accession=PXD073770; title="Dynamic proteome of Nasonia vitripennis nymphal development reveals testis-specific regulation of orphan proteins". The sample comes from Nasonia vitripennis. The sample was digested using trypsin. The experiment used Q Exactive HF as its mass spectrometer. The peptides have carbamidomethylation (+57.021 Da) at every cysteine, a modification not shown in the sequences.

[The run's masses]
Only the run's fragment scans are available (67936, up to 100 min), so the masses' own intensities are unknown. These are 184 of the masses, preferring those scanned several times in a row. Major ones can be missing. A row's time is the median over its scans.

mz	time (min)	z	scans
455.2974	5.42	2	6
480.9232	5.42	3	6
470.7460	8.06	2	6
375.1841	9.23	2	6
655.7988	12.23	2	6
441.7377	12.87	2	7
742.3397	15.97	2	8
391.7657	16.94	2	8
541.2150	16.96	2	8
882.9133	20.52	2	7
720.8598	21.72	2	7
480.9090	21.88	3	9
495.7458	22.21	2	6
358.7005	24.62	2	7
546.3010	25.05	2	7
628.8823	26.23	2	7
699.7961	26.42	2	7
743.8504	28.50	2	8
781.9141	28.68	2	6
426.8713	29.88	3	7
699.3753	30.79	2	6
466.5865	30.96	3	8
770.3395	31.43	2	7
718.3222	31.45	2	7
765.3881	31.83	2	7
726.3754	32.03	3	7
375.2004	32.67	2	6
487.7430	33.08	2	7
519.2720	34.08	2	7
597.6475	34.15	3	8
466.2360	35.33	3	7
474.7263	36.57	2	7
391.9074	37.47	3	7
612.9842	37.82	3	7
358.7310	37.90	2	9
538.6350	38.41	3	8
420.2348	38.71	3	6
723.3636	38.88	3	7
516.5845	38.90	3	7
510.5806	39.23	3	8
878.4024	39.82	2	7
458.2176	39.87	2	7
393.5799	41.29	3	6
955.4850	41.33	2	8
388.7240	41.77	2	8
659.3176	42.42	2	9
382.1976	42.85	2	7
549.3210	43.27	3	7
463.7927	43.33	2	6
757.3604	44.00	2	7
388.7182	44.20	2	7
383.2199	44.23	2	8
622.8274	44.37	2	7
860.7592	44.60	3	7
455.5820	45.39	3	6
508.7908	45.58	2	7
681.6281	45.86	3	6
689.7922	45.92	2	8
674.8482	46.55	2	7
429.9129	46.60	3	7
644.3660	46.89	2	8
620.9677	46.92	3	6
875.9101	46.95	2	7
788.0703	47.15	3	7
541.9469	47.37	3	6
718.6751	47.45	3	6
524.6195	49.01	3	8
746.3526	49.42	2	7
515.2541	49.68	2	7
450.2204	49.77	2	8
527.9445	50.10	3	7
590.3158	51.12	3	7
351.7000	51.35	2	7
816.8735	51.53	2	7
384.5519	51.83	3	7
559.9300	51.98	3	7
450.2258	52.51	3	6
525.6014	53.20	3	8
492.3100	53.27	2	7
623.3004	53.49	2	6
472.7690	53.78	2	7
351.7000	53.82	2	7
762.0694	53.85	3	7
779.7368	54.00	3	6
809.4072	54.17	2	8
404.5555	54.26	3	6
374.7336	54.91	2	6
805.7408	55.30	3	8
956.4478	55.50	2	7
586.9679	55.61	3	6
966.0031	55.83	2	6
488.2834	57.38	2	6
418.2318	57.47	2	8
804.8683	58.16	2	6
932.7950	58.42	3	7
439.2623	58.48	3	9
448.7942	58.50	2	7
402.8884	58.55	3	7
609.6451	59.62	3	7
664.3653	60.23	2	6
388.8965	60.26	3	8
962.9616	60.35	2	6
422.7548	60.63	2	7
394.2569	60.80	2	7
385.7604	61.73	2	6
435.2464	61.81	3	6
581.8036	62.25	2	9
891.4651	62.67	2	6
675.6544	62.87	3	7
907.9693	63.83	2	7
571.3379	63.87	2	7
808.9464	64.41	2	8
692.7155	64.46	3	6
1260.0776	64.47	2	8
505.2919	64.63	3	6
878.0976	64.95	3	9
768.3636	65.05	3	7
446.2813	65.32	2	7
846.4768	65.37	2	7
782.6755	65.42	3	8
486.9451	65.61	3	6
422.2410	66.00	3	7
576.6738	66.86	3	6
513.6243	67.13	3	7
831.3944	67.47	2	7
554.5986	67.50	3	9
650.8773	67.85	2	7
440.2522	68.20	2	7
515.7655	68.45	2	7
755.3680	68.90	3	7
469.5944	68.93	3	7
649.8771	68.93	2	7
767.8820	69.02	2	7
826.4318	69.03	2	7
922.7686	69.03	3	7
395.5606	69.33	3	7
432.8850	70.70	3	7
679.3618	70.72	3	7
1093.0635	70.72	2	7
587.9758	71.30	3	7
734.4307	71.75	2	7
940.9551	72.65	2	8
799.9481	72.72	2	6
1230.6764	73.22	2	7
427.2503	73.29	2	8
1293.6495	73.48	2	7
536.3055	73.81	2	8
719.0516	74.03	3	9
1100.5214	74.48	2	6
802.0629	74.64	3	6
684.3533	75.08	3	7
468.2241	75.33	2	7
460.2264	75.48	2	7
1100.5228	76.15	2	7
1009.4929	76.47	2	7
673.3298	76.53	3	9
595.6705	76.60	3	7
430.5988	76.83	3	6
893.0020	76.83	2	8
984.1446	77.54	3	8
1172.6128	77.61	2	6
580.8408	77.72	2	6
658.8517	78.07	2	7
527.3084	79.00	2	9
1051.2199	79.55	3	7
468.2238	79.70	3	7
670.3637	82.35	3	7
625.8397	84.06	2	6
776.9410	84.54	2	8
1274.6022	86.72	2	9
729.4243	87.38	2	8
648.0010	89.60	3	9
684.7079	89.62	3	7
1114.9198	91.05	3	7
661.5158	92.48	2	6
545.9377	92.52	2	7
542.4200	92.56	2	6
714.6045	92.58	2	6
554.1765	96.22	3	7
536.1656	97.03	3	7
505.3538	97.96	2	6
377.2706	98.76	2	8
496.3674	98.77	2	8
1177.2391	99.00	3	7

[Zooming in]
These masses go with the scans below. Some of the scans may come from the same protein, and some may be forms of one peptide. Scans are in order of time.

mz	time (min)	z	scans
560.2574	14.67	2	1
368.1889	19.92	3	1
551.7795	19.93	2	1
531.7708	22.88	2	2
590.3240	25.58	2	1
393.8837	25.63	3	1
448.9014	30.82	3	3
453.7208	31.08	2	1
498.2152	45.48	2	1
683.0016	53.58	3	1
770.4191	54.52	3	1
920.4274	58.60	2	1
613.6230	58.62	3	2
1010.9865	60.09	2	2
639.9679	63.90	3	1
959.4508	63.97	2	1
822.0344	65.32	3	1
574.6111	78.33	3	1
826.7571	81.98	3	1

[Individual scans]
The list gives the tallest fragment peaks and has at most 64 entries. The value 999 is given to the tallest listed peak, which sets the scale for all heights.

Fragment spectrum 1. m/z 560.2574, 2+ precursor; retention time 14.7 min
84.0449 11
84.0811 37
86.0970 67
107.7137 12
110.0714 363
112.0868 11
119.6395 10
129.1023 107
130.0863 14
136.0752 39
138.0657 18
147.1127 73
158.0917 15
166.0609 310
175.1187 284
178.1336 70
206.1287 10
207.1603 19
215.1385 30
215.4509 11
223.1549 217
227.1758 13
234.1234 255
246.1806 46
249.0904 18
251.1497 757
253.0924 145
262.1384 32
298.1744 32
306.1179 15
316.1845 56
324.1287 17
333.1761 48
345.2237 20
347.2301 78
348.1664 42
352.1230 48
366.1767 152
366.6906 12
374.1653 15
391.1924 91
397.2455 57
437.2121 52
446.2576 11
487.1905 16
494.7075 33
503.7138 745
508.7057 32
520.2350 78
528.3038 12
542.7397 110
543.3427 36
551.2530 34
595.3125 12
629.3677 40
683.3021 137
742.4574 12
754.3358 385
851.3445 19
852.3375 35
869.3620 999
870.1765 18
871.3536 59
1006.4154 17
Ions assigned: y1 = 175.1187; y3 = 391.1924; y4 = 520.2350; y5 = 683.3021; y6 = 754.3358; y7 = 869.3620; y8 = 1006.4154; y8^2 = 503.7138; b2 = 251.1497; b3 = 366.1767; b4 = 437.2121; y1-NH3 = 158.0917; y3-NH3 = 374.1653; y7-H2O = 851.3445; y7-NH3 = 852.3375; y8-H2O^2 = 494.7075; b3-H2O = 348.1664; a2 = 223.1549; parent-H2O^2 = 551.2530; internal-HD = 253.0924; internal-HDA = 324.1287; internal-HDAY = 487.1905; Imm-E-H2O = 84.0449; Imm-L/I = 86.0970; Imm-H = 110.0714; Imm-R-NH3 = 112.0868; Imm-Y = 136.0752
Proposed peptide: LHDAYETDR
Assignment confidence: 99%
Protein: Obscurin (A0A7M7QAM3)

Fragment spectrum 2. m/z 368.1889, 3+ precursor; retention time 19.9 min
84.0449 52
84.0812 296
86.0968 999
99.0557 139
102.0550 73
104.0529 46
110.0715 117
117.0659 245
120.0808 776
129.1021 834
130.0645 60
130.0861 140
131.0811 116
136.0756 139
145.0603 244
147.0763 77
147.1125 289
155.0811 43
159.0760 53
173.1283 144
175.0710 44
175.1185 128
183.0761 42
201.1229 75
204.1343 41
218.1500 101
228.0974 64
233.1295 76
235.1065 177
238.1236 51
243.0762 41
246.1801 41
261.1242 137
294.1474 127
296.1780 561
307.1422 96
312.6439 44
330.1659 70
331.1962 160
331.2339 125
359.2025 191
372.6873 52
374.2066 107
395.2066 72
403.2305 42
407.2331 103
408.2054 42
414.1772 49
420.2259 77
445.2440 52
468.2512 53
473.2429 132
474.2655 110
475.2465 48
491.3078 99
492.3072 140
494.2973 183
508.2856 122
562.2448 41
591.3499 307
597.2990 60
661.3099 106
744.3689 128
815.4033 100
Ions assigned: y1 = 147.1125; y3 = 331.1962; y4 = 468.2512; y5 = 597.2990; y6 = 744.3689; y6^2 = 372.6873; y7 = 815.4033; y7^2 = 408.2054; b2 = 201.1229; y1-H2O = 129.1021; y1-NH3 = 130.0861; a2 = 173.1283; internal-FEH = 414.1772; Imm-E-H2O = 84.0449; Imm-K-NH3 = 84.0812; Imm-L/I = 86.0968; Imm-E = 102.0550; Imm-H = 110.0715; Imm-F = 120.0808
Proposed peptide: LSSAFEHPSK
Assignment confidence: 99%
Protein: Obscurin (A0A7M7QAM3)

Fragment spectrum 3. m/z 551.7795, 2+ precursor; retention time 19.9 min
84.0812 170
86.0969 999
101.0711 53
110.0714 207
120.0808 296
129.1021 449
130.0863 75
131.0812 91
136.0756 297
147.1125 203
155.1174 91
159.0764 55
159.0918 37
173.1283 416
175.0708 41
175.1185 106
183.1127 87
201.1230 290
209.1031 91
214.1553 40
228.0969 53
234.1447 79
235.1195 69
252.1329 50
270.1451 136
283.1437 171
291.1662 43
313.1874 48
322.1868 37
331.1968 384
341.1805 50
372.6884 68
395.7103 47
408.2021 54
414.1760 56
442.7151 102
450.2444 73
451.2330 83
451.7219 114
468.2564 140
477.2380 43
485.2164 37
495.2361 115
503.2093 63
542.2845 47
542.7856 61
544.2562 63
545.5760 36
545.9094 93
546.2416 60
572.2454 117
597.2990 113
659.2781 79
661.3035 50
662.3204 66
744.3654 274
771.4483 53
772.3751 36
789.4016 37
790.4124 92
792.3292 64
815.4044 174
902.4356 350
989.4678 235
Same neutral mass as scan 2, at another charge and at about the same time. Recurring here: that scan's y1, y3, y4, y5, y6, y6^2, y7 and y7^2.
Ions assigned: y1 = 147.1125; y2 = 234.1447; y3 = 331.1968; y4 = 468.2564; y5 = 597.2990; y6 = 744.3654; y6^2 = 372.6884; y7 = 815.4044; y7^2 = 408.2021; y8 = 902.4356; y8^2 = 451.7219; y9 = 989.4678; y9^2 = 495.2361; b2 = 201.1230; y1-H2O = 129.1021; y1-NH3 = 130.0863; y3-H2O = 313.1874; y4-H2O = 450.2444; y4-NH3 = 451.2330; y8-H2O^2 = 442.7151; b2-H2O = 183.1127; b3-H2O = 270.1451; b4-H2O = 341.1805; a2 = 173.1283; internal-SA-CO = 131.0812; internal-SA = 159.0764; internal-SS = 175.0708; internal-HP = 235.1195; internal-FEH = 414.1760; internal-AFEH = 485.2164; Imm-K-NH3 = 84.0812; Imm-L/I = 86.0969; Imm-H = 110.0714; Imm-F = 120.0808
Proposed peptide: LSSAFEHPSK
Assignment confidence: 99%
Protein: Obscurin (A0A7M7QAM3)

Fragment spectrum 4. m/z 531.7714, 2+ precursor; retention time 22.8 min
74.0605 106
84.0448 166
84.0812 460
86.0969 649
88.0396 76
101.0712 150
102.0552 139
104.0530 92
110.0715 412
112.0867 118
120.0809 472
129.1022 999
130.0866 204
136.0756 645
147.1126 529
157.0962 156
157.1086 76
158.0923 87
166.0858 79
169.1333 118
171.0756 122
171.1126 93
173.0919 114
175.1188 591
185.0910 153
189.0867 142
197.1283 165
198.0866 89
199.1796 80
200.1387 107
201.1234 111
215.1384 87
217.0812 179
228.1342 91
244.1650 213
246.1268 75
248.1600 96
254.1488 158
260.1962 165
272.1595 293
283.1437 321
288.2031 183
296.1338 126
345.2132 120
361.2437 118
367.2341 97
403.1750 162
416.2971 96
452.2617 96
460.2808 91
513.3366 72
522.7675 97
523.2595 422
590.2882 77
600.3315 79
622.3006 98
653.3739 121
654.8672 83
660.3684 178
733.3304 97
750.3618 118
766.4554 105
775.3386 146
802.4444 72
Ions assigned: y1 = 175.1188; y2 = 288.2031; y6 = 660.3684; b3 = 403.1750; b7 = 775.3386; y1-H2O = 157.1086; y1-NH3 = 158.0923; parent-H2O^2 = 522.7675; parent-NH3^2 = 523.2595; Imm-T = 74.0605; Imm-E-H2O = 84.0448; Imm-L/I = 86.0969; Imm-D = 88.0396; Imm-E = 102.0552; Imm-M = 104.0530; Imm-R-NH3 = 112.0867
Proposed peptide: RMDAETALR
Assignment confidence: 98%
Protein: Obscurin (A0A7M7QAM3)

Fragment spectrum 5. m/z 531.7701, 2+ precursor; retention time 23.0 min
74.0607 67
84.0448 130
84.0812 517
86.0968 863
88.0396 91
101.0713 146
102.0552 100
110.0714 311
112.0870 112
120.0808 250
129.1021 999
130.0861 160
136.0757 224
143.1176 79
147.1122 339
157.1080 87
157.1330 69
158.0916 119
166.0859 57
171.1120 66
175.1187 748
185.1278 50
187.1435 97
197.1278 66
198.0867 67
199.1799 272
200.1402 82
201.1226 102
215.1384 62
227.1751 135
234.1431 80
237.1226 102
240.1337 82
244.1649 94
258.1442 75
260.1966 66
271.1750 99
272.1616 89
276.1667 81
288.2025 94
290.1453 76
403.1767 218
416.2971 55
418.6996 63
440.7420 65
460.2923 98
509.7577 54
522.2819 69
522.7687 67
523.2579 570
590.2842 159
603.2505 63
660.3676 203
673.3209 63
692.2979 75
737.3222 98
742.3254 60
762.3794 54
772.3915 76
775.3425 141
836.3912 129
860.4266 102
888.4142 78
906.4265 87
Same precursor as scan 4 and at about the same time. Recurring here: scan 4's b3, b7, y1, y2 and y6.
Ions assigned: y1 = 175.1187; y2 = 288.2025; y4 = 460.2923; y6 = 660.3676; y8 = 906.4265; b3 = 403.1767; b5 = 603.2505; b7 = 775.3425; b8 = 888.4142; y1-H2O = 157.1080; y1-NH3 = 158.0916; y2-NH3 = 271.1750; a8 = 860.4266; parent-H2O^2 = 522.7687; parent-NH3^2 = 523.2579; Imm-T = 74.0607; Imm-E-H2O = 84.0448; Imm-L/I = 86.0968; Imm-D = 88.0396; Imm-E = 102.0552; Imm-R-NH3 = 112.0870
Proposed peptide: RMDAETALR
Assignment confidence: 99%
Protein: Obscurin (A0A7M7QAM3)

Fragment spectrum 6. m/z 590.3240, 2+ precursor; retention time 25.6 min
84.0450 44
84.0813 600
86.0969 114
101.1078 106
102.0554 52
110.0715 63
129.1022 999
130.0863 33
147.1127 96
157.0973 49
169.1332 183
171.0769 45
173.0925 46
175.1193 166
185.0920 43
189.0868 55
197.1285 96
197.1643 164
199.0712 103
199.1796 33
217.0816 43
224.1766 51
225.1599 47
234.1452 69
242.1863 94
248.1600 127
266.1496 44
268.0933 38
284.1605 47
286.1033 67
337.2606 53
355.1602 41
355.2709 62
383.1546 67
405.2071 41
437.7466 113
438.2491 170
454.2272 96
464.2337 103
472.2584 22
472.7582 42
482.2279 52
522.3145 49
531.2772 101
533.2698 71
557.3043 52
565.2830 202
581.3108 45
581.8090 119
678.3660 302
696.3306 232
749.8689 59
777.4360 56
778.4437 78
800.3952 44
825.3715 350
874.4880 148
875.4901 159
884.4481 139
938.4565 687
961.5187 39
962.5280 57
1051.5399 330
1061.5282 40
Ions assigned: y1 = 175.1193; y3 = 405.2071; y4 = 533.2698; y5 = 696.3306; y6 = 825.3715; y7 = 938.4565; y8 = 1051.5399; b2 = 242.1863; b3 = 355.2709; b2-H2O = 224.1766; b2-NH3 = 225.1599; b3-H2O = 337.2606; b4-NH3^2 = 234.1452; a1 = 101.1078; parent-H2O^2 = 581.3108; parent-NH3^2 = 581.8090; Imm-E-H2O = 84.0450; Imm-K-NH3 = 84.0813; Imm-L/I = 86.0969; Imm-E = 102.0554
Proposed peptide: KLLEYQTER
Assignment confidence: 99%
Protein: Obscurin (A0A7M7QAM3)
Further peaks fit a co-eluting peptide: ESSPVLTSETK, 2+, precursor 589.30. Ions: y1 = 147.1127; b2 = 217.0816; y2 = 248.1600; y4 = 464.2337; y5 = 565.2830; y6 = 678.3660; y7 = 777.4360; y8 = 874.4880; y9 = 961.5187

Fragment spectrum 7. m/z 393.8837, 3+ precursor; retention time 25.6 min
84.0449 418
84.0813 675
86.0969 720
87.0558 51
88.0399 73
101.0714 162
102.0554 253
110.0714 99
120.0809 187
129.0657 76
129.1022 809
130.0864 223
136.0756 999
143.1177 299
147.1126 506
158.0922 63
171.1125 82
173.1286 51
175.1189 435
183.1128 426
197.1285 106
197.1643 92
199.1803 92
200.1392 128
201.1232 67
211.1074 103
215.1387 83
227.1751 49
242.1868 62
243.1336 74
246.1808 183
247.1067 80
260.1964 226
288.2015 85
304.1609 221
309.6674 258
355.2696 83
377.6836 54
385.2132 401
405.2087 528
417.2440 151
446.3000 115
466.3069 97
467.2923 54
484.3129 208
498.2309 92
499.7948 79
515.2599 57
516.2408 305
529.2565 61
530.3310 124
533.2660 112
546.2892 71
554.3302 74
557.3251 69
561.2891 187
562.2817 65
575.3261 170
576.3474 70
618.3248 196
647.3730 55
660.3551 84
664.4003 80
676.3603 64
Same neutral mass as scan 6, at another charge and at about the same time. Shared peaks include that scan's b2, b3, y1, y3 and y4.
Ions assigned: y1 = 175.1189; y2 = 304.1609; y3 = 405.2087; y4 = 533.2660; b2 = 242.1868; b3 = 355.2696; b4 = 484.3129; b5 = 647.3730; y1-NH3 = 158.0922; y4-H2O = 515.2599; y4-NH3 = 516.2408; b4-H2O = 466.3069; Imm-E-H2O = 84.0449; Imm-K-NH3 = 84.0813; Imm-L/I = 86.0969; Imm-Q = 101.0714; Imm-E = 102.0554; Imm-Y = 136.0756
Proposed peptide: KLLEYQTER
Assignment confidence: 99%
Protein: Obscurin (A0A7M7QAM3)

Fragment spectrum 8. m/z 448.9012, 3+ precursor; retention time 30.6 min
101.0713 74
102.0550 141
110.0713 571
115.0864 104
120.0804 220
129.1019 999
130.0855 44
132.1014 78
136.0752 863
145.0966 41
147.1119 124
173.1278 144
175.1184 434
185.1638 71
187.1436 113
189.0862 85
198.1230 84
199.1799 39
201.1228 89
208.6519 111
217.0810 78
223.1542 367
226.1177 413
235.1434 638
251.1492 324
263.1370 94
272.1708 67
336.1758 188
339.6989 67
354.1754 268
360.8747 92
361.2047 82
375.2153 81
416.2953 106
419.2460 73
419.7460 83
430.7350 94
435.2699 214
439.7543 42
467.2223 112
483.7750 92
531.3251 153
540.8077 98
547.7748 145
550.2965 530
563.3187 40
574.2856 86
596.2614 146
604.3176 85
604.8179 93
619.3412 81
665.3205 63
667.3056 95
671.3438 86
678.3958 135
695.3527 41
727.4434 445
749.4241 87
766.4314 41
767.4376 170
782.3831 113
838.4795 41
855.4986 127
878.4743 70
Ions assigned: y1 = 175.1184; y3 = 435.2699; y4 = 550.2965; y5 = 678.3958; y5^2 = 339.6989; y6 = 749.4241; y6^2 = 375.2153; y7 = 878.4743; y9^2 = 547.7748; y10^2 = 604.3176; b2 = 251.1492; b4 = 467.2223; b5 = 596.2614; b6 = 667.3056; y7-H2O^2 = 430.7350; a2 = 223.1542; Imm-E = 102.0550; Imm-H = 110.0713; Imm-F = 120.0804; y10^2 iso1 = 604.8179
Proposed peptide: HISEEAKDFIR
Assignment confidence: 99%
Protein: Obscurin (A0A7M7QAM3)
Further peaks fit a co-eluting peptide: YVPQQPVDIKR, 3+, precursor 448.25. Ions: b2 = 263.1370; y3 = 416.2953; y4 = 531.3251; y6 = 727.4434; y7 = 855.4986

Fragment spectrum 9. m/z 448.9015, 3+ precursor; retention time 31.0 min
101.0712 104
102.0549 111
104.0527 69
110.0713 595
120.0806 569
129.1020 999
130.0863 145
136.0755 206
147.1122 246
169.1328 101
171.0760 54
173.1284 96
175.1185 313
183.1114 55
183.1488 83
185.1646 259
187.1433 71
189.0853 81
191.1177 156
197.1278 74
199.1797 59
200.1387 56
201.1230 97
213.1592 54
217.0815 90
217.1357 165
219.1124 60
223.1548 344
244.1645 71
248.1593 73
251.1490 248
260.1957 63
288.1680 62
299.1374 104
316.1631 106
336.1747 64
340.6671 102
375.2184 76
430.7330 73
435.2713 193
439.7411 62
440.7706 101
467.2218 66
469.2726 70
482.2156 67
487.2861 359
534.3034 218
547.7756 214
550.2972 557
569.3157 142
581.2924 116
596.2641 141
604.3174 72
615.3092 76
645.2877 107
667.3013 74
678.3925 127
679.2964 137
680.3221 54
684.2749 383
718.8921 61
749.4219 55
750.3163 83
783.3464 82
The same precursor as scan 8 and at about the same time. The peaks in common include scan 8's y1, y3, y4, y5, y6, y6^2, y9^2 and y10^2.
Ions assigned: y1 = 175.1185; y3 = 435.2713; y4 = 550.2972; y5 = 678.3925; y6 = 749.4219; y6^2 = 375.2184; y7^2 = 439.7411; y9^2 = 547.7756; y10^2 = 604.3174; b2 = 251.1490; b4 = 467.2218; b5 = 596.2641; b6 = 667.3013; y7-H2O^2 = 430.7330; a2 = 223.1548; Imm-E = 102.0549; Imm-H = 110.0713; Imm-F = 120.0806
Proposed peptide: HISEEAKDFIR
Assignment confidence: 99%
Protein: Obscurin (A0A7M7QAM3)

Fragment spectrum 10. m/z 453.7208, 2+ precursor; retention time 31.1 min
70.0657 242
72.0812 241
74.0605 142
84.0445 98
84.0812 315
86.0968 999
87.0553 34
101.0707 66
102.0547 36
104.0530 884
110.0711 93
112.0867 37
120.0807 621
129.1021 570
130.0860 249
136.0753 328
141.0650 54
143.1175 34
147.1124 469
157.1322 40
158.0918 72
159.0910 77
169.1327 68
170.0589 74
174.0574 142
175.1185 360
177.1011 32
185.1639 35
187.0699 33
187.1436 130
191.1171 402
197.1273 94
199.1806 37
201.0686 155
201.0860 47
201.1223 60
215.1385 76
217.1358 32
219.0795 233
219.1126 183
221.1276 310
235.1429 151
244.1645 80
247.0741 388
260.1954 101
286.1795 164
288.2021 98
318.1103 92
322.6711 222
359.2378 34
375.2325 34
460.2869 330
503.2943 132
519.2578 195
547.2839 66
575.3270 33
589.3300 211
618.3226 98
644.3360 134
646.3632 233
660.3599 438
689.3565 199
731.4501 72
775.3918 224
Relative to scan 5, this peptide measures about 156.10 Da lighter. Shared peaks include that scan's y1, y2, y4 and y6. Moved by the same mass: that scan's b3 to 247.0741 (b2 here).
Ions assigned: y1 = 175.1185; y2 = 288.2021; y3 = 359.2378; y4 = 460.2869; y5 = 589.3300; y6 = 660.3599; y7 = 775.3918; b2 = 247.0741; b3 = 318.1103; y1-NH3 = 158.0918; a2 = 219.0795; Imm-T = 74.0605; Imm-E-H2O = 84.0445; Imm-L/I = 86.0968; Imm-E = 102.0547; Imm-M = 104.0530; Imm-R-NH3 = 112.0867
Proposed peptide: MDAETALR
Assignment confidence: 99%
Protein: Obscurin (A0A7M7QAM3)

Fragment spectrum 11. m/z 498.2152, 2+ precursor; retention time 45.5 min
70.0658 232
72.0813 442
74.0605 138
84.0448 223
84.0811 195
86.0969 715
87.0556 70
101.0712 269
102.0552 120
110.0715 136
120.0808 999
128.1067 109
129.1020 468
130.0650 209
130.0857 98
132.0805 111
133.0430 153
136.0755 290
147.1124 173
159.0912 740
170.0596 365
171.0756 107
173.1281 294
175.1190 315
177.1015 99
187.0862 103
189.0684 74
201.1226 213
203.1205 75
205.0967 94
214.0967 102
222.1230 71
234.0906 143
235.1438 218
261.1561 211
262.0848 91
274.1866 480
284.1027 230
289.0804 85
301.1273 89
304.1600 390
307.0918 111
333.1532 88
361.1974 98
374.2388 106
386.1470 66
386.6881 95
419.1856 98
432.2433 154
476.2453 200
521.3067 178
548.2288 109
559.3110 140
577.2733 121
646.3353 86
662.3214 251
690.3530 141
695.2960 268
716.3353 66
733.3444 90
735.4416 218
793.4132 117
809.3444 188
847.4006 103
Ions assigned: y1 = 175.1190; y2 = 304.1600; y3 = 419.1856; y4 = 548.2288; y5 = 695.2960; y6 = 809.3444; b2 = 301.1273; b2-NH3 = 284.1027; Imm-E-H2O = 84.0448; Imm-N = 87.0556; Imm-E = 102.0552; Imm-F = 120.0808; Imm-W = 159.0912
Proposed peptide: WNFEDER
Assignment confidence: 99%
Protein: Obscurin (A0A7M7QAM3)

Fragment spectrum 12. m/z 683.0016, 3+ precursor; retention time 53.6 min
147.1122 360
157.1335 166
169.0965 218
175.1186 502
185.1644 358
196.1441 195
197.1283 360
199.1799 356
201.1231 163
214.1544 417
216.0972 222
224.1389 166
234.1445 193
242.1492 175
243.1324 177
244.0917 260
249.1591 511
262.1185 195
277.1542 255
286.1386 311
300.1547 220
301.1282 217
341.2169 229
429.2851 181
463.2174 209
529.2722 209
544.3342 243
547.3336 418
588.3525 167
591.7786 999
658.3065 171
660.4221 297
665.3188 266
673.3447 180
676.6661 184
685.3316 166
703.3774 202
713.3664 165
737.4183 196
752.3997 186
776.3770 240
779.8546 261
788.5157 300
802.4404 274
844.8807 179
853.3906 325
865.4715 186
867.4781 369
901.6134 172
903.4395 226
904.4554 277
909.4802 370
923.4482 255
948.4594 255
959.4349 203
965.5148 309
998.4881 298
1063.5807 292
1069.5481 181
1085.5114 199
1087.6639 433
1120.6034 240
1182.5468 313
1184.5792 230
Ions assigned: y1 = 147.1122; y7 = 867.4781; y9 = 1069.5481; y10 = 1184.5792; y11^2 = 658.3065; y13^2 = 779.8546; y14^2 = 853.3906; b2 = 242.1492; b3 = 341.2169; y14-NH3^2 = 844.8807; b2-H2O = 224.1389; b6-H2O = 713.3664; b8-H2O = 959.4349; a2 = 214.1544; parent-H2O^3 = 676.6661
Proposed peptide: QLVFNEMDAMNNLNHKK with an M+1 precursor
Assignment confidence: 99%
Protein: Obscurin (A0A7M7QAM3)

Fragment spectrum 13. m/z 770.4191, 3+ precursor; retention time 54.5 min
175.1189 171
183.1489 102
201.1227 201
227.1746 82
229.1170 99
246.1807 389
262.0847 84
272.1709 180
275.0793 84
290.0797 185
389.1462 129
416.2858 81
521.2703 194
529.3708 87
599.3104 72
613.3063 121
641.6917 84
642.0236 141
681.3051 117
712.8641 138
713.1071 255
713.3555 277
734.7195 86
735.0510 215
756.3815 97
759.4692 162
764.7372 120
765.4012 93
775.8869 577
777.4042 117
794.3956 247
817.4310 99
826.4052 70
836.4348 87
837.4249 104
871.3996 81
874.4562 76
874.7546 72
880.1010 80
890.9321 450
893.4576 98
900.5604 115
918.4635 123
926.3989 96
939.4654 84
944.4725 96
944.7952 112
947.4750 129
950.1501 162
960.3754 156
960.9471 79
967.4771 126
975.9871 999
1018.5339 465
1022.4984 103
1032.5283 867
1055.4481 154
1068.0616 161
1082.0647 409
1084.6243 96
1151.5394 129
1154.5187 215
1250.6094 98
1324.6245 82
Ions assigned: y2 = 246.1807; y4 = 416.2858; y5 = 529.3708; y10 = 1084.6243; y17^3 = 641.6917; b6 = 756.3815; b10^2 = 613.3063; b13^2 = 775.8869; b14^2 = 826.4052; b15^2 = 890.9321; b16^2 = 947.4750; b17^2 = 975.9871; b18^2 = 1032.5283; b19^2 = 1082.0647; b17-NH3^2 = 967.4771; parent-NH3^3 = 764.7372; internal-ID-CO = 201.1227; internal-ID = 229.1170; y17^3 iso1 = 642.0236
Proposed peptide: AWENRVPSREPIDTEIGIVK
Assignment confidence: 90%
Protein: Obscurin (A0A7M7QAM3)
Further peaks fit a co-eluting peptide: GCGIVEFEDSDSVK, 2+, precursor 771.34. Ions: b3 = 275.0793; y9 = 1055.4481; y10 = 1154.5187; y12 = 1324.6245

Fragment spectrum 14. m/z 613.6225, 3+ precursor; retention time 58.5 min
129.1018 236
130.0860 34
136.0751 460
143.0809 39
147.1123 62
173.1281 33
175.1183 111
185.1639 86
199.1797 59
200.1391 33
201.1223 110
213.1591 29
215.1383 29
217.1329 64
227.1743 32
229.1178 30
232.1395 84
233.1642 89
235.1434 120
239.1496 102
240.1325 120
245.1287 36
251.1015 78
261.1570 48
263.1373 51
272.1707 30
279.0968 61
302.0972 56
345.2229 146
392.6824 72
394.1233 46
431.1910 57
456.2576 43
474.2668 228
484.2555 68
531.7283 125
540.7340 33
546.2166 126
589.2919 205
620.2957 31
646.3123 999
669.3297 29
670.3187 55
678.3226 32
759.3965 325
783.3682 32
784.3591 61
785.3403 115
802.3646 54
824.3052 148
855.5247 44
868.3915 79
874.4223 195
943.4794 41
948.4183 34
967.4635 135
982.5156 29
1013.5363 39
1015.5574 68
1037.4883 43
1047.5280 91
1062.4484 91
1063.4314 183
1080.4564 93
Ions assigned: y1 = 175.1183; y2 = 232.1395; y3 = 345.2229; y4 = 474.2668; y5 = 589.2919; y6 = 646.3123; y7 = 759.3965; y8 = 874.4223; y9 = 1037.4883; b7 = 802.3646; b9 = 1080.4564; b9^2 = 540.7340; y4-H2O = 456.2576; b2-H2O = 239.1496; b2-NH3 = 240.1325; b4-NH3 = 484.2555; b6-H2O = 669.3297; b6-NH3 = 670.3187; b7-H2O = 784.3591; b7-NH3 = 785.3403; b7-H2O^2 = 392.6824; b9-H2O = 1062.4484; b9-NH3 = 1063.4314; b9-H2O^2 = 531.7283; internal-DL-CO = 201.1223; internal-PF-CO = 217.1329; internal-DL = 229.1178; internal-PF = 245.1287; internal-DY-CO = 251.1015; internal-DY = 279.0968; internal-GED = 302.0972; internal-DYD = 394.1233; internal-PFGE = 431.1910; internal-PFGED = 546.2166; Imm-Y = 136.0751
Proposed peptide: QKPFGEDYDLGDELGR
Assignment confidence: 99%
Protein: Obscurin (A0A7M7QAM3)

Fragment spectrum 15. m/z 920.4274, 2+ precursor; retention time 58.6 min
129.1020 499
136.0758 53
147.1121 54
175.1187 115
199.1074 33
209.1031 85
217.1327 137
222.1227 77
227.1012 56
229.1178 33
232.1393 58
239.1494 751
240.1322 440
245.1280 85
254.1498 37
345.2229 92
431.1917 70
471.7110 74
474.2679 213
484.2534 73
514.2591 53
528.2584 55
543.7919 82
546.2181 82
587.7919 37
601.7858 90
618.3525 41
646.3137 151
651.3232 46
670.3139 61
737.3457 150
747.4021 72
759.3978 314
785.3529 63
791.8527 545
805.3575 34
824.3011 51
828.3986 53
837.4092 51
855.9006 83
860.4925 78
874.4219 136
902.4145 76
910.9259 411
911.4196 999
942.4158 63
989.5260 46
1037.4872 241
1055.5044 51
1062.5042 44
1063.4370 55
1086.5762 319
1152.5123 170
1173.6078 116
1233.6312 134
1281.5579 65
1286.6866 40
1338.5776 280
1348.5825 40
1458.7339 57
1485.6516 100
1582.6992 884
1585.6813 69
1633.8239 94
Ions assigned: y1 = 175.1187; y2 = 232.1393; y3 = 345.2229; y4 = 474.2679; y6 = 646.3137; y7 = 759.3978; y8 = 874.4219; y9 = 1037.4872; y10 = 1152.5123; y11 = 1281.5579; y12 = 1338.5776; y13 = 1485.6516; y14 = 1582.6992; y14^2 = 791.8527; y15^2 = 855.9006; b2-H2O = 239.1494; b2-NH3 = 240.1322; b4-NH3 = 484.2534; b6-NH3 = 670.3139; b9-NH3 = 1063.4370; parent-H2O^2 = 910.9259; parent-NH3^2 = 911.4196; internal-PF-CO = 217.1327; internal-DL = 229.1178; internal-PF = 245.1280; internal-PFGE = 431.1917; internal-PFGED = 546.2181; Imm-Y = 136.0758
Proposed peptide: QKPFGEDYDLGDELGR with an M+1 precursor
Assignment confidence: 80%
Next best: Q[Deamidated]KPFGEDYDLGDELGR (15%)
Either deamidation, or the instrument picked a heavier isotope.
Protein: Obscurin (A0A7M7QAM3)

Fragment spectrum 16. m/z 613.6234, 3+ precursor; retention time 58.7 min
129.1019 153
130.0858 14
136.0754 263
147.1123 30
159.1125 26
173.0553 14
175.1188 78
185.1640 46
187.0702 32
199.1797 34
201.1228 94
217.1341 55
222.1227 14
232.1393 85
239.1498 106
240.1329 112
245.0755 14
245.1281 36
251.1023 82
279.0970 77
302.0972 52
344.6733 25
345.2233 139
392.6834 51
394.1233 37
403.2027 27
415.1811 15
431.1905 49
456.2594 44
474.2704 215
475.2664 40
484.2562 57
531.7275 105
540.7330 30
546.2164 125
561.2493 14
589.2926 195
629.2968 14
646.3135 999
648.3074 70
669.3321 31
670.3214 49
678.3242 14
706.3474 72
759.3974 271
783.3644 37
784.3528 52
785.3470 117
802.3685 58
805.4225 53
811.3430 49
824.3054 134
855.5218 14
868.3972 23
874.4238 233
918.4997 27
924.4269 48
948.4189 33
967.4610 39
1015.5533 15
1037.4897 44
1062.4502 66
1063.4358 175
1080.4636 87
The same precursor as scan 14 and at about the same time. Recurring here: that scan's y2, y3, y4, y5, y6, y7, y8 and y9.
Ions assigned: y1 = 175.1188; y2 = 232.1393; y3 = 345.2233; y4 = 474.2704; y5 = 589.2926; y6 = 646.3135; y7 = 759.3974; y8 = 874.4238; y9 = 1037.4897; b7 = 802.3685; b9 = 1080.4636; b9^2 = 540.7330; y4-H2O = 456.2594; b2-H2O = 239.1498; b2-NH3 = 240.1329; b4-NH3 = 484.2562; b6-H2O = 669.3321; b6-NH3 = 670.3214; b7-H2O = 784.3528; b7-NH3 = 785.3470; b7-H2O^2 = 392.6834; b9-H2O = 1062.4502; b9-NH3 = 1063.4358; b9-H2O^2 = 531.7275; internal-GD = 173.0553; internal-GE = 187.0702; internal-PF-CO = 217.1341; internal-ED = 245.0755; internal-PF = 245.1281; internal-DY-CO = 251.1023; internal-DY = 279.0970; internal-GED = 302.0972; internal-DYD = 394.1233; internal-LGDE = 415.1811; internal-PFGE = 431.1905; internal-PFGED = 546.2164; Imm-Y = 136.0754
Proposed peptide: QKPFGEDYDLGDELGR
Assignment confidence: 99%
Protein: Obscurin (A0A7M7QAM3)

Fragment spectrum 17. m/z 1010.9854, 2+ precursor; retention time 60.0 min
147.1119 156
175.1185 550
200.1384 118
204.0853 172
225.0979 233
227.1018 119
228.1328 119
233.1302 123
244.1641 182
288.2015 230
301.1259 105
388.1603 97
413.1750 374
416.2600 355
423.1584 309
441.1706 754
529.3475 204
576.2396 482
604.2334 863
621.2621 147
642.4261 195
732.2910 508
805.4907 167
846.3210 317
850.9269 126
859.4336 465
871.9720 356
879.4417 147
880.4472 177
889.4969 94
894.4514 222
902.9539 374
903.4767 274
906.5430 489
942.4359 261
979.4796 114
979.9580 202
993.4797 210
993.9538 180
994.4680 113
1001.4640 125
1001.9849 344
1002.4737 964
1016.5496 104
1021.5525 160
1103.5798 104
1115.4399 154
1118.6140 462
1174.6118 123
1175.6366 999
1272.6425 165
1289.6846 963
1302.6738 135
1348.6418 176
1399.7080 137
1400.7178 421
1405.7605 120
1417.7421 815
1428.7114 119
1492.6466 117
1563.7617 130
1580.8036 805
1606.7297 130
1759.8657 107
Ions assigned: y1 = 175.1185; y2 = 288.2015; y3 = 416.2600; y4 = 529.3475; y5 = 642.4261; y6 = 805.4907; y7 = 906.5430; y8 = 1021.5525; y9 = 1118.6140; y10 = 1175.6366; y11 = 1289.6846; y12 = 1417.7421; y13 = 1580.8036; y14^2 = 859.4336; y15^2 = 902.9539; b4 = 441.1706; b5 = 604.2334; b6 = 732.2910; b10 = 1115.4399; b13 = 1492.6466; y11-NH3 = 1272.6425; y12-H2O = 1399.7080; y12-NH3 = 1400.7178; y13-NH3 = 1563.7617; y14-NH3^2 = 850.9269; b4-H2O = 423.1584; a4 = 413.1750; a5 = 576.2396; parent-H2O^2 = 1001.9849; parent-NH3^2 = 1002.4737; internal-SH = 225.0979; internal-HY = 301.1259; internal-SHY = 388.1603
Proposed peptide: SESHYQNGPDTYLLQLR
Assignment confidence: 99%
Protein: Obscurin (A0A7M7QAM3)

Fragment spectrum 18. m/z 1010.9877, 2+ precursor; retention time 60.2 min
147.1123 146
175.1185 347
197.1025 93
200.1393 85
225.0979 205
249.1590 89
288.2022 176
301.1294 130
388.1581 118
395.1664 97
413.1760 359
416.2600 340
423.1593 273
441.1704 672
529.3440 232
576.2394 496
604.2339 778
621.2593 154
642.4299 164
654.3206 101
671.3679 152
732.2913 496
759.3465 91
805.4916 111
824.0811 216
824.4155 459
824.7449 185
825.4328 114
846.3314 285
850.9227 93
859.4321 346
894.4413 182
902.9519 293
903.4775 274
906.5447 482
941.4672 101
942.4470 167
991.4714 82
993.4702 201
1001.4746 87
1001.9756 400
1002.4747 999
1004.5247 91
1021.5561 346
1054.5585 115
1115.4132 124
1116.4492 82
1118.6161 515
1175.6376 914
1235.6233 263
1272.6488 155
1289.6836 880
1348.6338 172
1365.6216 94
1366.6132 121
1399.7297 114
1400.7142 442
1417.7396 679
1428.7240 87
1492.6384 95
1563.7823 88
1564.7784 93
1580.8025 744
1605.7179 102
Same precursor as scan 17 and at about the same time. The peaks in common include that scan's y8, y9, y10, y11, y12, y13, y14^2 and y15^2.
Ions assigned: y1 = 175.1185; y2 = 288.2022; y3 = 416.2600; y4 = 529.3440; y5 = 642.4299; y6 = 805.4916; y7 = 906.5447; y8 = 1021.5561; y9 = 1118.6161; y10 = 1175.6376; y11 = 1289.6836; y12 = 1417.7396; y13 = 1580.8025; y14^2 = 859.4321; y15^2 = 902.9519; b4 = 441.1704; b5 = 604.2339; b6 = 732.2913; b7 = 846.3314; b13 = 1492.6384; b14 = 1605.7179; y11-NH3 = 1272.6488; y12-H2O = 1399.7297; y12-NH3 = 1400.7142; y13-NH3 = 1563.7823; y14-NH3^2 = 850.9227; y15-NH3^2 = 894.4413; b4-H2O = 423.1593; a4 = 413.1760; a5 = 576.2394; parent-H2O^2 = 1001.9756; parent-NH3^2 = 1002.4747; internal-SH-CO = 197.1025; internal-SH = 225.0979; internal-HY = 301.1294; internal-SHY = 388.1581; y13-NH3 iso1 = 1564.7784
Proposed peptide: SESHYQNGPDTYLLQLR
Assignment confidence: 99%
Protein: Obscurin (A0A7M7QAM3)

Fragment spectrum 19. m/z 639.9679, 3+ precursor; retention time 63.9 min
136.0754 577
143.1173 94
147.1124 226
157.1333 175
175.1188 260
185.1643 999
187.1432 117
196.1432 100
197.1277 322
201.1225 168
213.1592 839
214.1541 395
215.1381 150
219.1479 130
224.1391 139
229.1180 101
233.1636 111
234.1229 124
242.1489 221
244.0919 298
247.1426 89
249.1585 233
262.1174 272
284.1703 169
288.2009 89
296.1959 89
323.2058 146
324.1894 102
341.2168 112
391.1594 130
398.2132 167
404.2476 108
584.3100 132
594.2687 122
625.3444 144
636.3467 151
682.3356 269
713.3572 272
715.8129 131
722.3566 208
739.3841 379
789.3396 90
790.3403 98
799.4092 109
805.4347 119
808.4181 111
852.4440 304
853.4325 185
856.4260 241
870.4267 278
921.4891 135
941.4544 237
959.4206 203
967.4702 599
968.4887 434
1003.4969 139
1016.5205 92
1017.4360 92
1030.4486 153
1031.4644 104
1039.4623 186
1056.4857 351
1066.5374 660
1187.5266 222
Ions assigned: y1 = 147.1124; y2 = 284.1703; y3 = 398.2132; y5 = 625.3444; y6 = 739.3841; y7 = 870.4267; y8 = 941.4544; y9 = 1056.4857; y10 = 1187.5266; y10^2 = 594.2687; y12^2 = 715.8129; y13^2 = 789.3396; b2 = 242.1489; b3 = 341.2168; y6-NH3 = 722.3566; y9-NH3 = 1039.4623; b2-H2O = 224.1391; b3-H2O = 323.2058; b3-NH3 = 324.1894; b5-H2O = 584.3100; b6-H2O = 713.3572; b8-H2O = 959.4206; b9-H2O = 1030.4486; a2 = 214.1541; internal-FNE = 391.1594
Proposed peptide: QLVFNEMDAMNNLNHK
Assignment confidence: 99%
Protein: Obscurin (A0A7M7QAM3)
Further peaks fit a co-eluting peptide: VLVDGIYDSVAK, 2+, precursor 639.85. Ions: b2 = 213.1592; y4 = 404.2476; y6 = 682.3356; y8 = 852.4440; y9 = 967.4702; y10 = 1066.5374

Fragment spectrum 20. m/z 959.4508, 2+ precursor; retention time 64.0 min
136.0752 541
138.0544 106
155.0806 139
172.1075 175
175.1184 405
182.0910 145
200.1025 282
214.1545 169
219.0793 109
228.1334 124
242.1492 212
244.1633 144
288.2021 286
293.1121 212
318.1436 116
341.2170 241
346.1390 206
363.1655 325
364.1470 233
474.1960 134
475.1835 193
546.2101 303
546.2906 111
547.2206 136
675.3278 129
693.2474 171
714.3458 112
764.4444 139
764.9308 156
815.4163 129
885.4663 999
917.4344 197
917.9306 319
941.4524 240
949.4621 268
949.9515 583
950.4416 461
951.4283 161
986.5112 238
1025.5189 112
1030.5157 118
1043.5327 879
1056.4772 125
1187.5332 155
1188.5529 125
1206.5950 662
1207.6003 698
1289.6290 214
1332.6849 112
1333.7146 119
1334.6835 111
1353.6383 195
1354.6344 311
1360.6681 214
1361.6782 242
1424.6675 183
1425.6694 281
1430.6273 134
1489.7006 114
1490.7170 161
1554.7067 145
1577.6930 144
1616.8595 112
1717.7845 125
Same neutral mass as scan 19, at another charge and at about the same time. The peaks in common include that scan's b2, b3, y8, y9 and y10.
Ions assigned: y8 = 941.4524; y9 = 1056.4772; y10 = 1187.5332; y12 = 1430.6273; y13 = 1577.6930; b2 = 242.1492; b3 = 341.2170; b6-NH3 = 714.3458; a2 = 214.1545; parent-H2O^2 = 950.4416
Proposed peptide: QLVFNEMDAMNNLNHK
Assignment confidence: 90%
Protein: Obscurin (A0A7M7QAM3)

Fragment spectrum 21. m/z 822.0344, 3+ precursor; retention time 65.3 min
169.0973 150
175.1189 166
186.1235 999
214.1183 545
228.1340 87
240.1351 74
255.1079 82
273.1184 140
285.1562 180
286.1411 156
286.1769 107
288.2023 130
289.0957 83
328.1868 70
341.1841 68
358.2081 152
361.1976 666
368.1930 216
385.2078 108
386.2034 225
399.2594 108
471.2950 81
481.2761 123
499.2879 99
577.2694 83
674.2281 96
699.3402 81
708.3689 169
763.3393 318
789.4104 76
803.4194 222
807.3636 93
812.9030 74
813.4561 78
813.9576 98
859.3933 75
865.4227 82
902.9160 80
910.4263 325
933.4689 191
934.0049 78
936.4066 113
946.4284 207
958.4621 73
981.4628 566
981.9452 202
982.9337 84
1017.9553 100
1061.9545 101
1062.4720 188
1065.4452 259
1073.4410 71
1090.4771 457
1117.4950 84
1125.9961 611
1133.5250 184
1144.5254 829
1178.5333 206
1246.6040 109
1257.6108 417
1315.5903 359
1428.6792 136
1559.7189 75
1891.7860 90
Ions assigned: y1 = 175.1189; y2 = 361.1976; y4 = 577.2694; y6 = 807.3636; y7 = 936.4066; y8 = 1065.4452; y9 = 1178.5333; y10 = 1315.5903; y11 = 1428.6792; y12 = 1559.7189; y14^2 = 859.3933; y15^2 = 902.9160; y16^2 = 946.4284; y17^2 = 981.9452; y18^2 = 1061.9545; y19^2 = 1090.4771; y20^2 = 1125.9961; b2 = 214.1183; b3 = 285.1562; a2 = 186.1235; internal-VAG = 228.1340; internal-AGC = 289.0957
Proposed peptide: NVAGCASSSAMLHIEETETDWR
Assignment confidence: 99%
Protein: Obscurin (A0A7M7QAM3)

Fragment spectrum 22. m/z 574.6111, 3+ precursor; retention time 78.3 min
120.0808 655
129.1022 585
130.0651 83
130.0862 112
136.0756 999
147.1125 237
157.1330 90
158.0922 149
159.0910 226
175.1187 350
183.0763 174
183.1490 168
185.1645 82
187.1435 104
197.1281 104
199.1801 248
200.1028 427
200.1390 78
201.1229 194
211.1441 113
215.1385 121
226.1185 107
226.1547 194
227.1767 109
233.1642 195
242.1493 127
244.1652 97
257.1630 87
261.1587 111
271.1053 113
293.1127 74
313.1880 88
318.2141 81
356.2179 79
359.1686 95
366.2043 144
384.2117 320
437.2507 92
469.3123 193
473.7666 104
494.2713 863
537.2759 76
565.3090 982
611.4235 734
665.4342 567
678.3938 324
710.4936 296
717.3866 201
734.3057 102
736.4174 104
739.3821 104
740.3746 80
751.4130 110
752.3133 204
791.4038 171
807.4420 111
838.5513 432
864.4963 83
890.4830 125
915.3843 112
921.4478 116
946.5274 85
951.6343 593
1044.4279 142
Ions assigned: y1 = 175.1187; y3 = 437.2507; y4 = 494.2713; y5 = 565.3090; y6 = 678.3938; y7 = 807.4420; b3 = 359.1686; b6 = 752.3133; b7 = 915.3843; b8 = 1044.4279; y1-NH3 = 158.0922; y2-NH3 = 257.1630; b6-H2O = 734.3057; internal-IAG = 242.1493; Imm-F = 120.0808; Imm-Y = 136.0756
Proposed peptide: NPFYTEYEIAGYVR
Assignment confidence: 99%
Protein: Obscurin (A0A7M7QAM3)

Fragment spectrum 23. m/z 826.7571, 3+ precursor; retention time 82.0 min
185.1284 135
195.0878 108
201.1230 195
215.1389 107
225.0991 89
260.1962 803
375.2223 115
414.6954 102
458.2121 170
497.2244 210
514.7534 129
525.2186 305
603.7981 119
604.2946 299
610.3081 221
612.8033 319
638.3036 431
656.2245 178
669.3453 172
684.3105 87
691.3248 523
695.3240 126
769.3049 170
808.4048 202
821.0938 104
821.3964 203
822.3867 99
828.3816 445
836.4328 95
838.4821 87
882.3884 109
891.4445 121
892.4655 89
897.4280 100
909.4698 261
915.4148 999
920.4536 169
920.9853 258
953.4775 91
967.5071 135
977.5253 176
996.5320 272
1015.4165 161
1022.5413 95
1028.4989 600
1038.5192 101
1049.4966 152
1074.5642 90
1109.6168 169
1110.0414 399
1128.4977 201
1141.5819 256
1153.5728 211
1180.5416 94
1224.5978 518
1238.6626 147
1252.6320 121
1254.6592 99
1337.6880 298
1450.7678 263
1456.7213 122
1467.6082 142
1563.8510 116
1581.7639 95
Ions assigned: y2 = 260.1962; y3 = 375.2223; y6 = 604.2946; y7 = 691.3248; y8 = 828.3816; y8^2 = 414.6954; y9 = 915.4148; y9^2 = 458.2121; y10 = 1028.4989; y10^2 = 514.7534; y11 = 1141.5819; y12 = 1254.6592; y14 = 1456.7213; y17^2 = 892.4655; y18^2 = 920.9853; y19^2 = 977.5253; y21^2 = 1074.5642; b5 = 525.2186; b6 = 638.3036; b7 = 695.3240; b8 = 808.4048; b10 = 1022.5413; b12 = 1224.5978; b12^2 = 612.8033; b13 = 1337.6880; b13^2 = 669.3453; b14 = 1450.7678; b15 = 1563.8510; b22^2 = 1110.0414; b9-H2O = 891.4445; b12-H2O^2 = 603.7981; a5 = 497.2244; a6 = 610.3081; internal-GH = 195.0878; internal-LS = 201.1230; internal-LT = 215.1389; internal-SH = 225.0991
Proposed peptide: SGWGHLGLTLSDLLISHSGGDDLK
Assignment confidence: 99%
Protein: Obscurin (A0A7M7QAM3)

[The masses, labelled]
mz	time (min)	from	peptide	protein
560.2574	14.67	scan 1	LHDAYETDR	Obscurin (A0A7M7QAM3)
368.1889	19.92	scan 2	LSSAFEHPSK	Obscurin (A0A7M7QAM3)
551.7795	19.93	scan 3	LSSAFEHPSK	Obscurin (A0A7M7QAM3)
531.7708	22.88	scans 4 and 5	RMDAETALR	Obscurin (A0A7M7QAM3)
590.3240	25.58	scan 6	KLLEYQTER	Obscurin (A0A7M7QAM3)
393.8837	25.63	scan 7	KLLEYQTER	Obscurin (A0A7M7QAM3)
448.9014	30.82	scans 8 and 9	HISEEAKDFIR	Obscurin (A0A7M7QAM3)
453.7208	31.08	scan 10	MDAETALR	Obscurin (A0A7M7QAM3)
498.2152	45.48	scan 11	WNFEDER	Obscurin (A0A7M7QAM3)
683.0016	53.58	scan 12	QLVFNEMDAMNNLNHKK with an M+1 precursor	Obscurin (A0A7M7QAM3)
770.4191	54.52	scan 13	AWENRVPSREPIDTEIGIVK	Obscurin (A0A7M7QAM3)
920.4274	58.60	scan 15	QKPFGEDYDLGDELGR with an M+1 precursor (uncertain)	Obscurin (A0A7M7QAM3)
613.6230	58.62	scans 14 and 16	QKPFGEDYDLGDELGR	Obscurin (A0A7M7QAM3)
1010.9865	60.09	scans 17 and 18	SESHYQNGPDTYLLQLR	Obscurin (A0A7M7QAM3)
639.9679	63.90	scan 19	QLVFNEMDAMNNLNHK	Obscurin (A0A7M7QAM3)
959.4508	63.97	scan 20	QLVFNEMDAMNNLNHK	Obscurin (A0A7M7QAM3)
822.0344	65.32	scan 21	NVAGCASSSAMLHIEETETDWR	Obscurin (A0A7M7QAM3)
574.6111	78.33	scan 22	NPFYTEYEIAGYVR	Obscurin (A0A7M7QAM3)
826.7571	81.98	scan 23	SGWGHLGLTLSDLLISHSGGDDLK	Obscurin (A0A7M7QAM3)

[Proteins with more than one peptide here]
- Scans 1, 2, 3, 4, 5, 6, 7, 8, 9, 10, 11, 12, 13, 14, 15, 16, 17, 18, 19, 20, 21, 22 and 23: 15 peptides of Obscurin (A0A7M7QAM3). These scans cover residues 4709-4730, 4744-4759, 4790-4806, 4810-4818, 4839-4852, 4864-4887, 4963-4969, 4972-5000, 5048-5057 and 5092-5128 of its 5796 residues.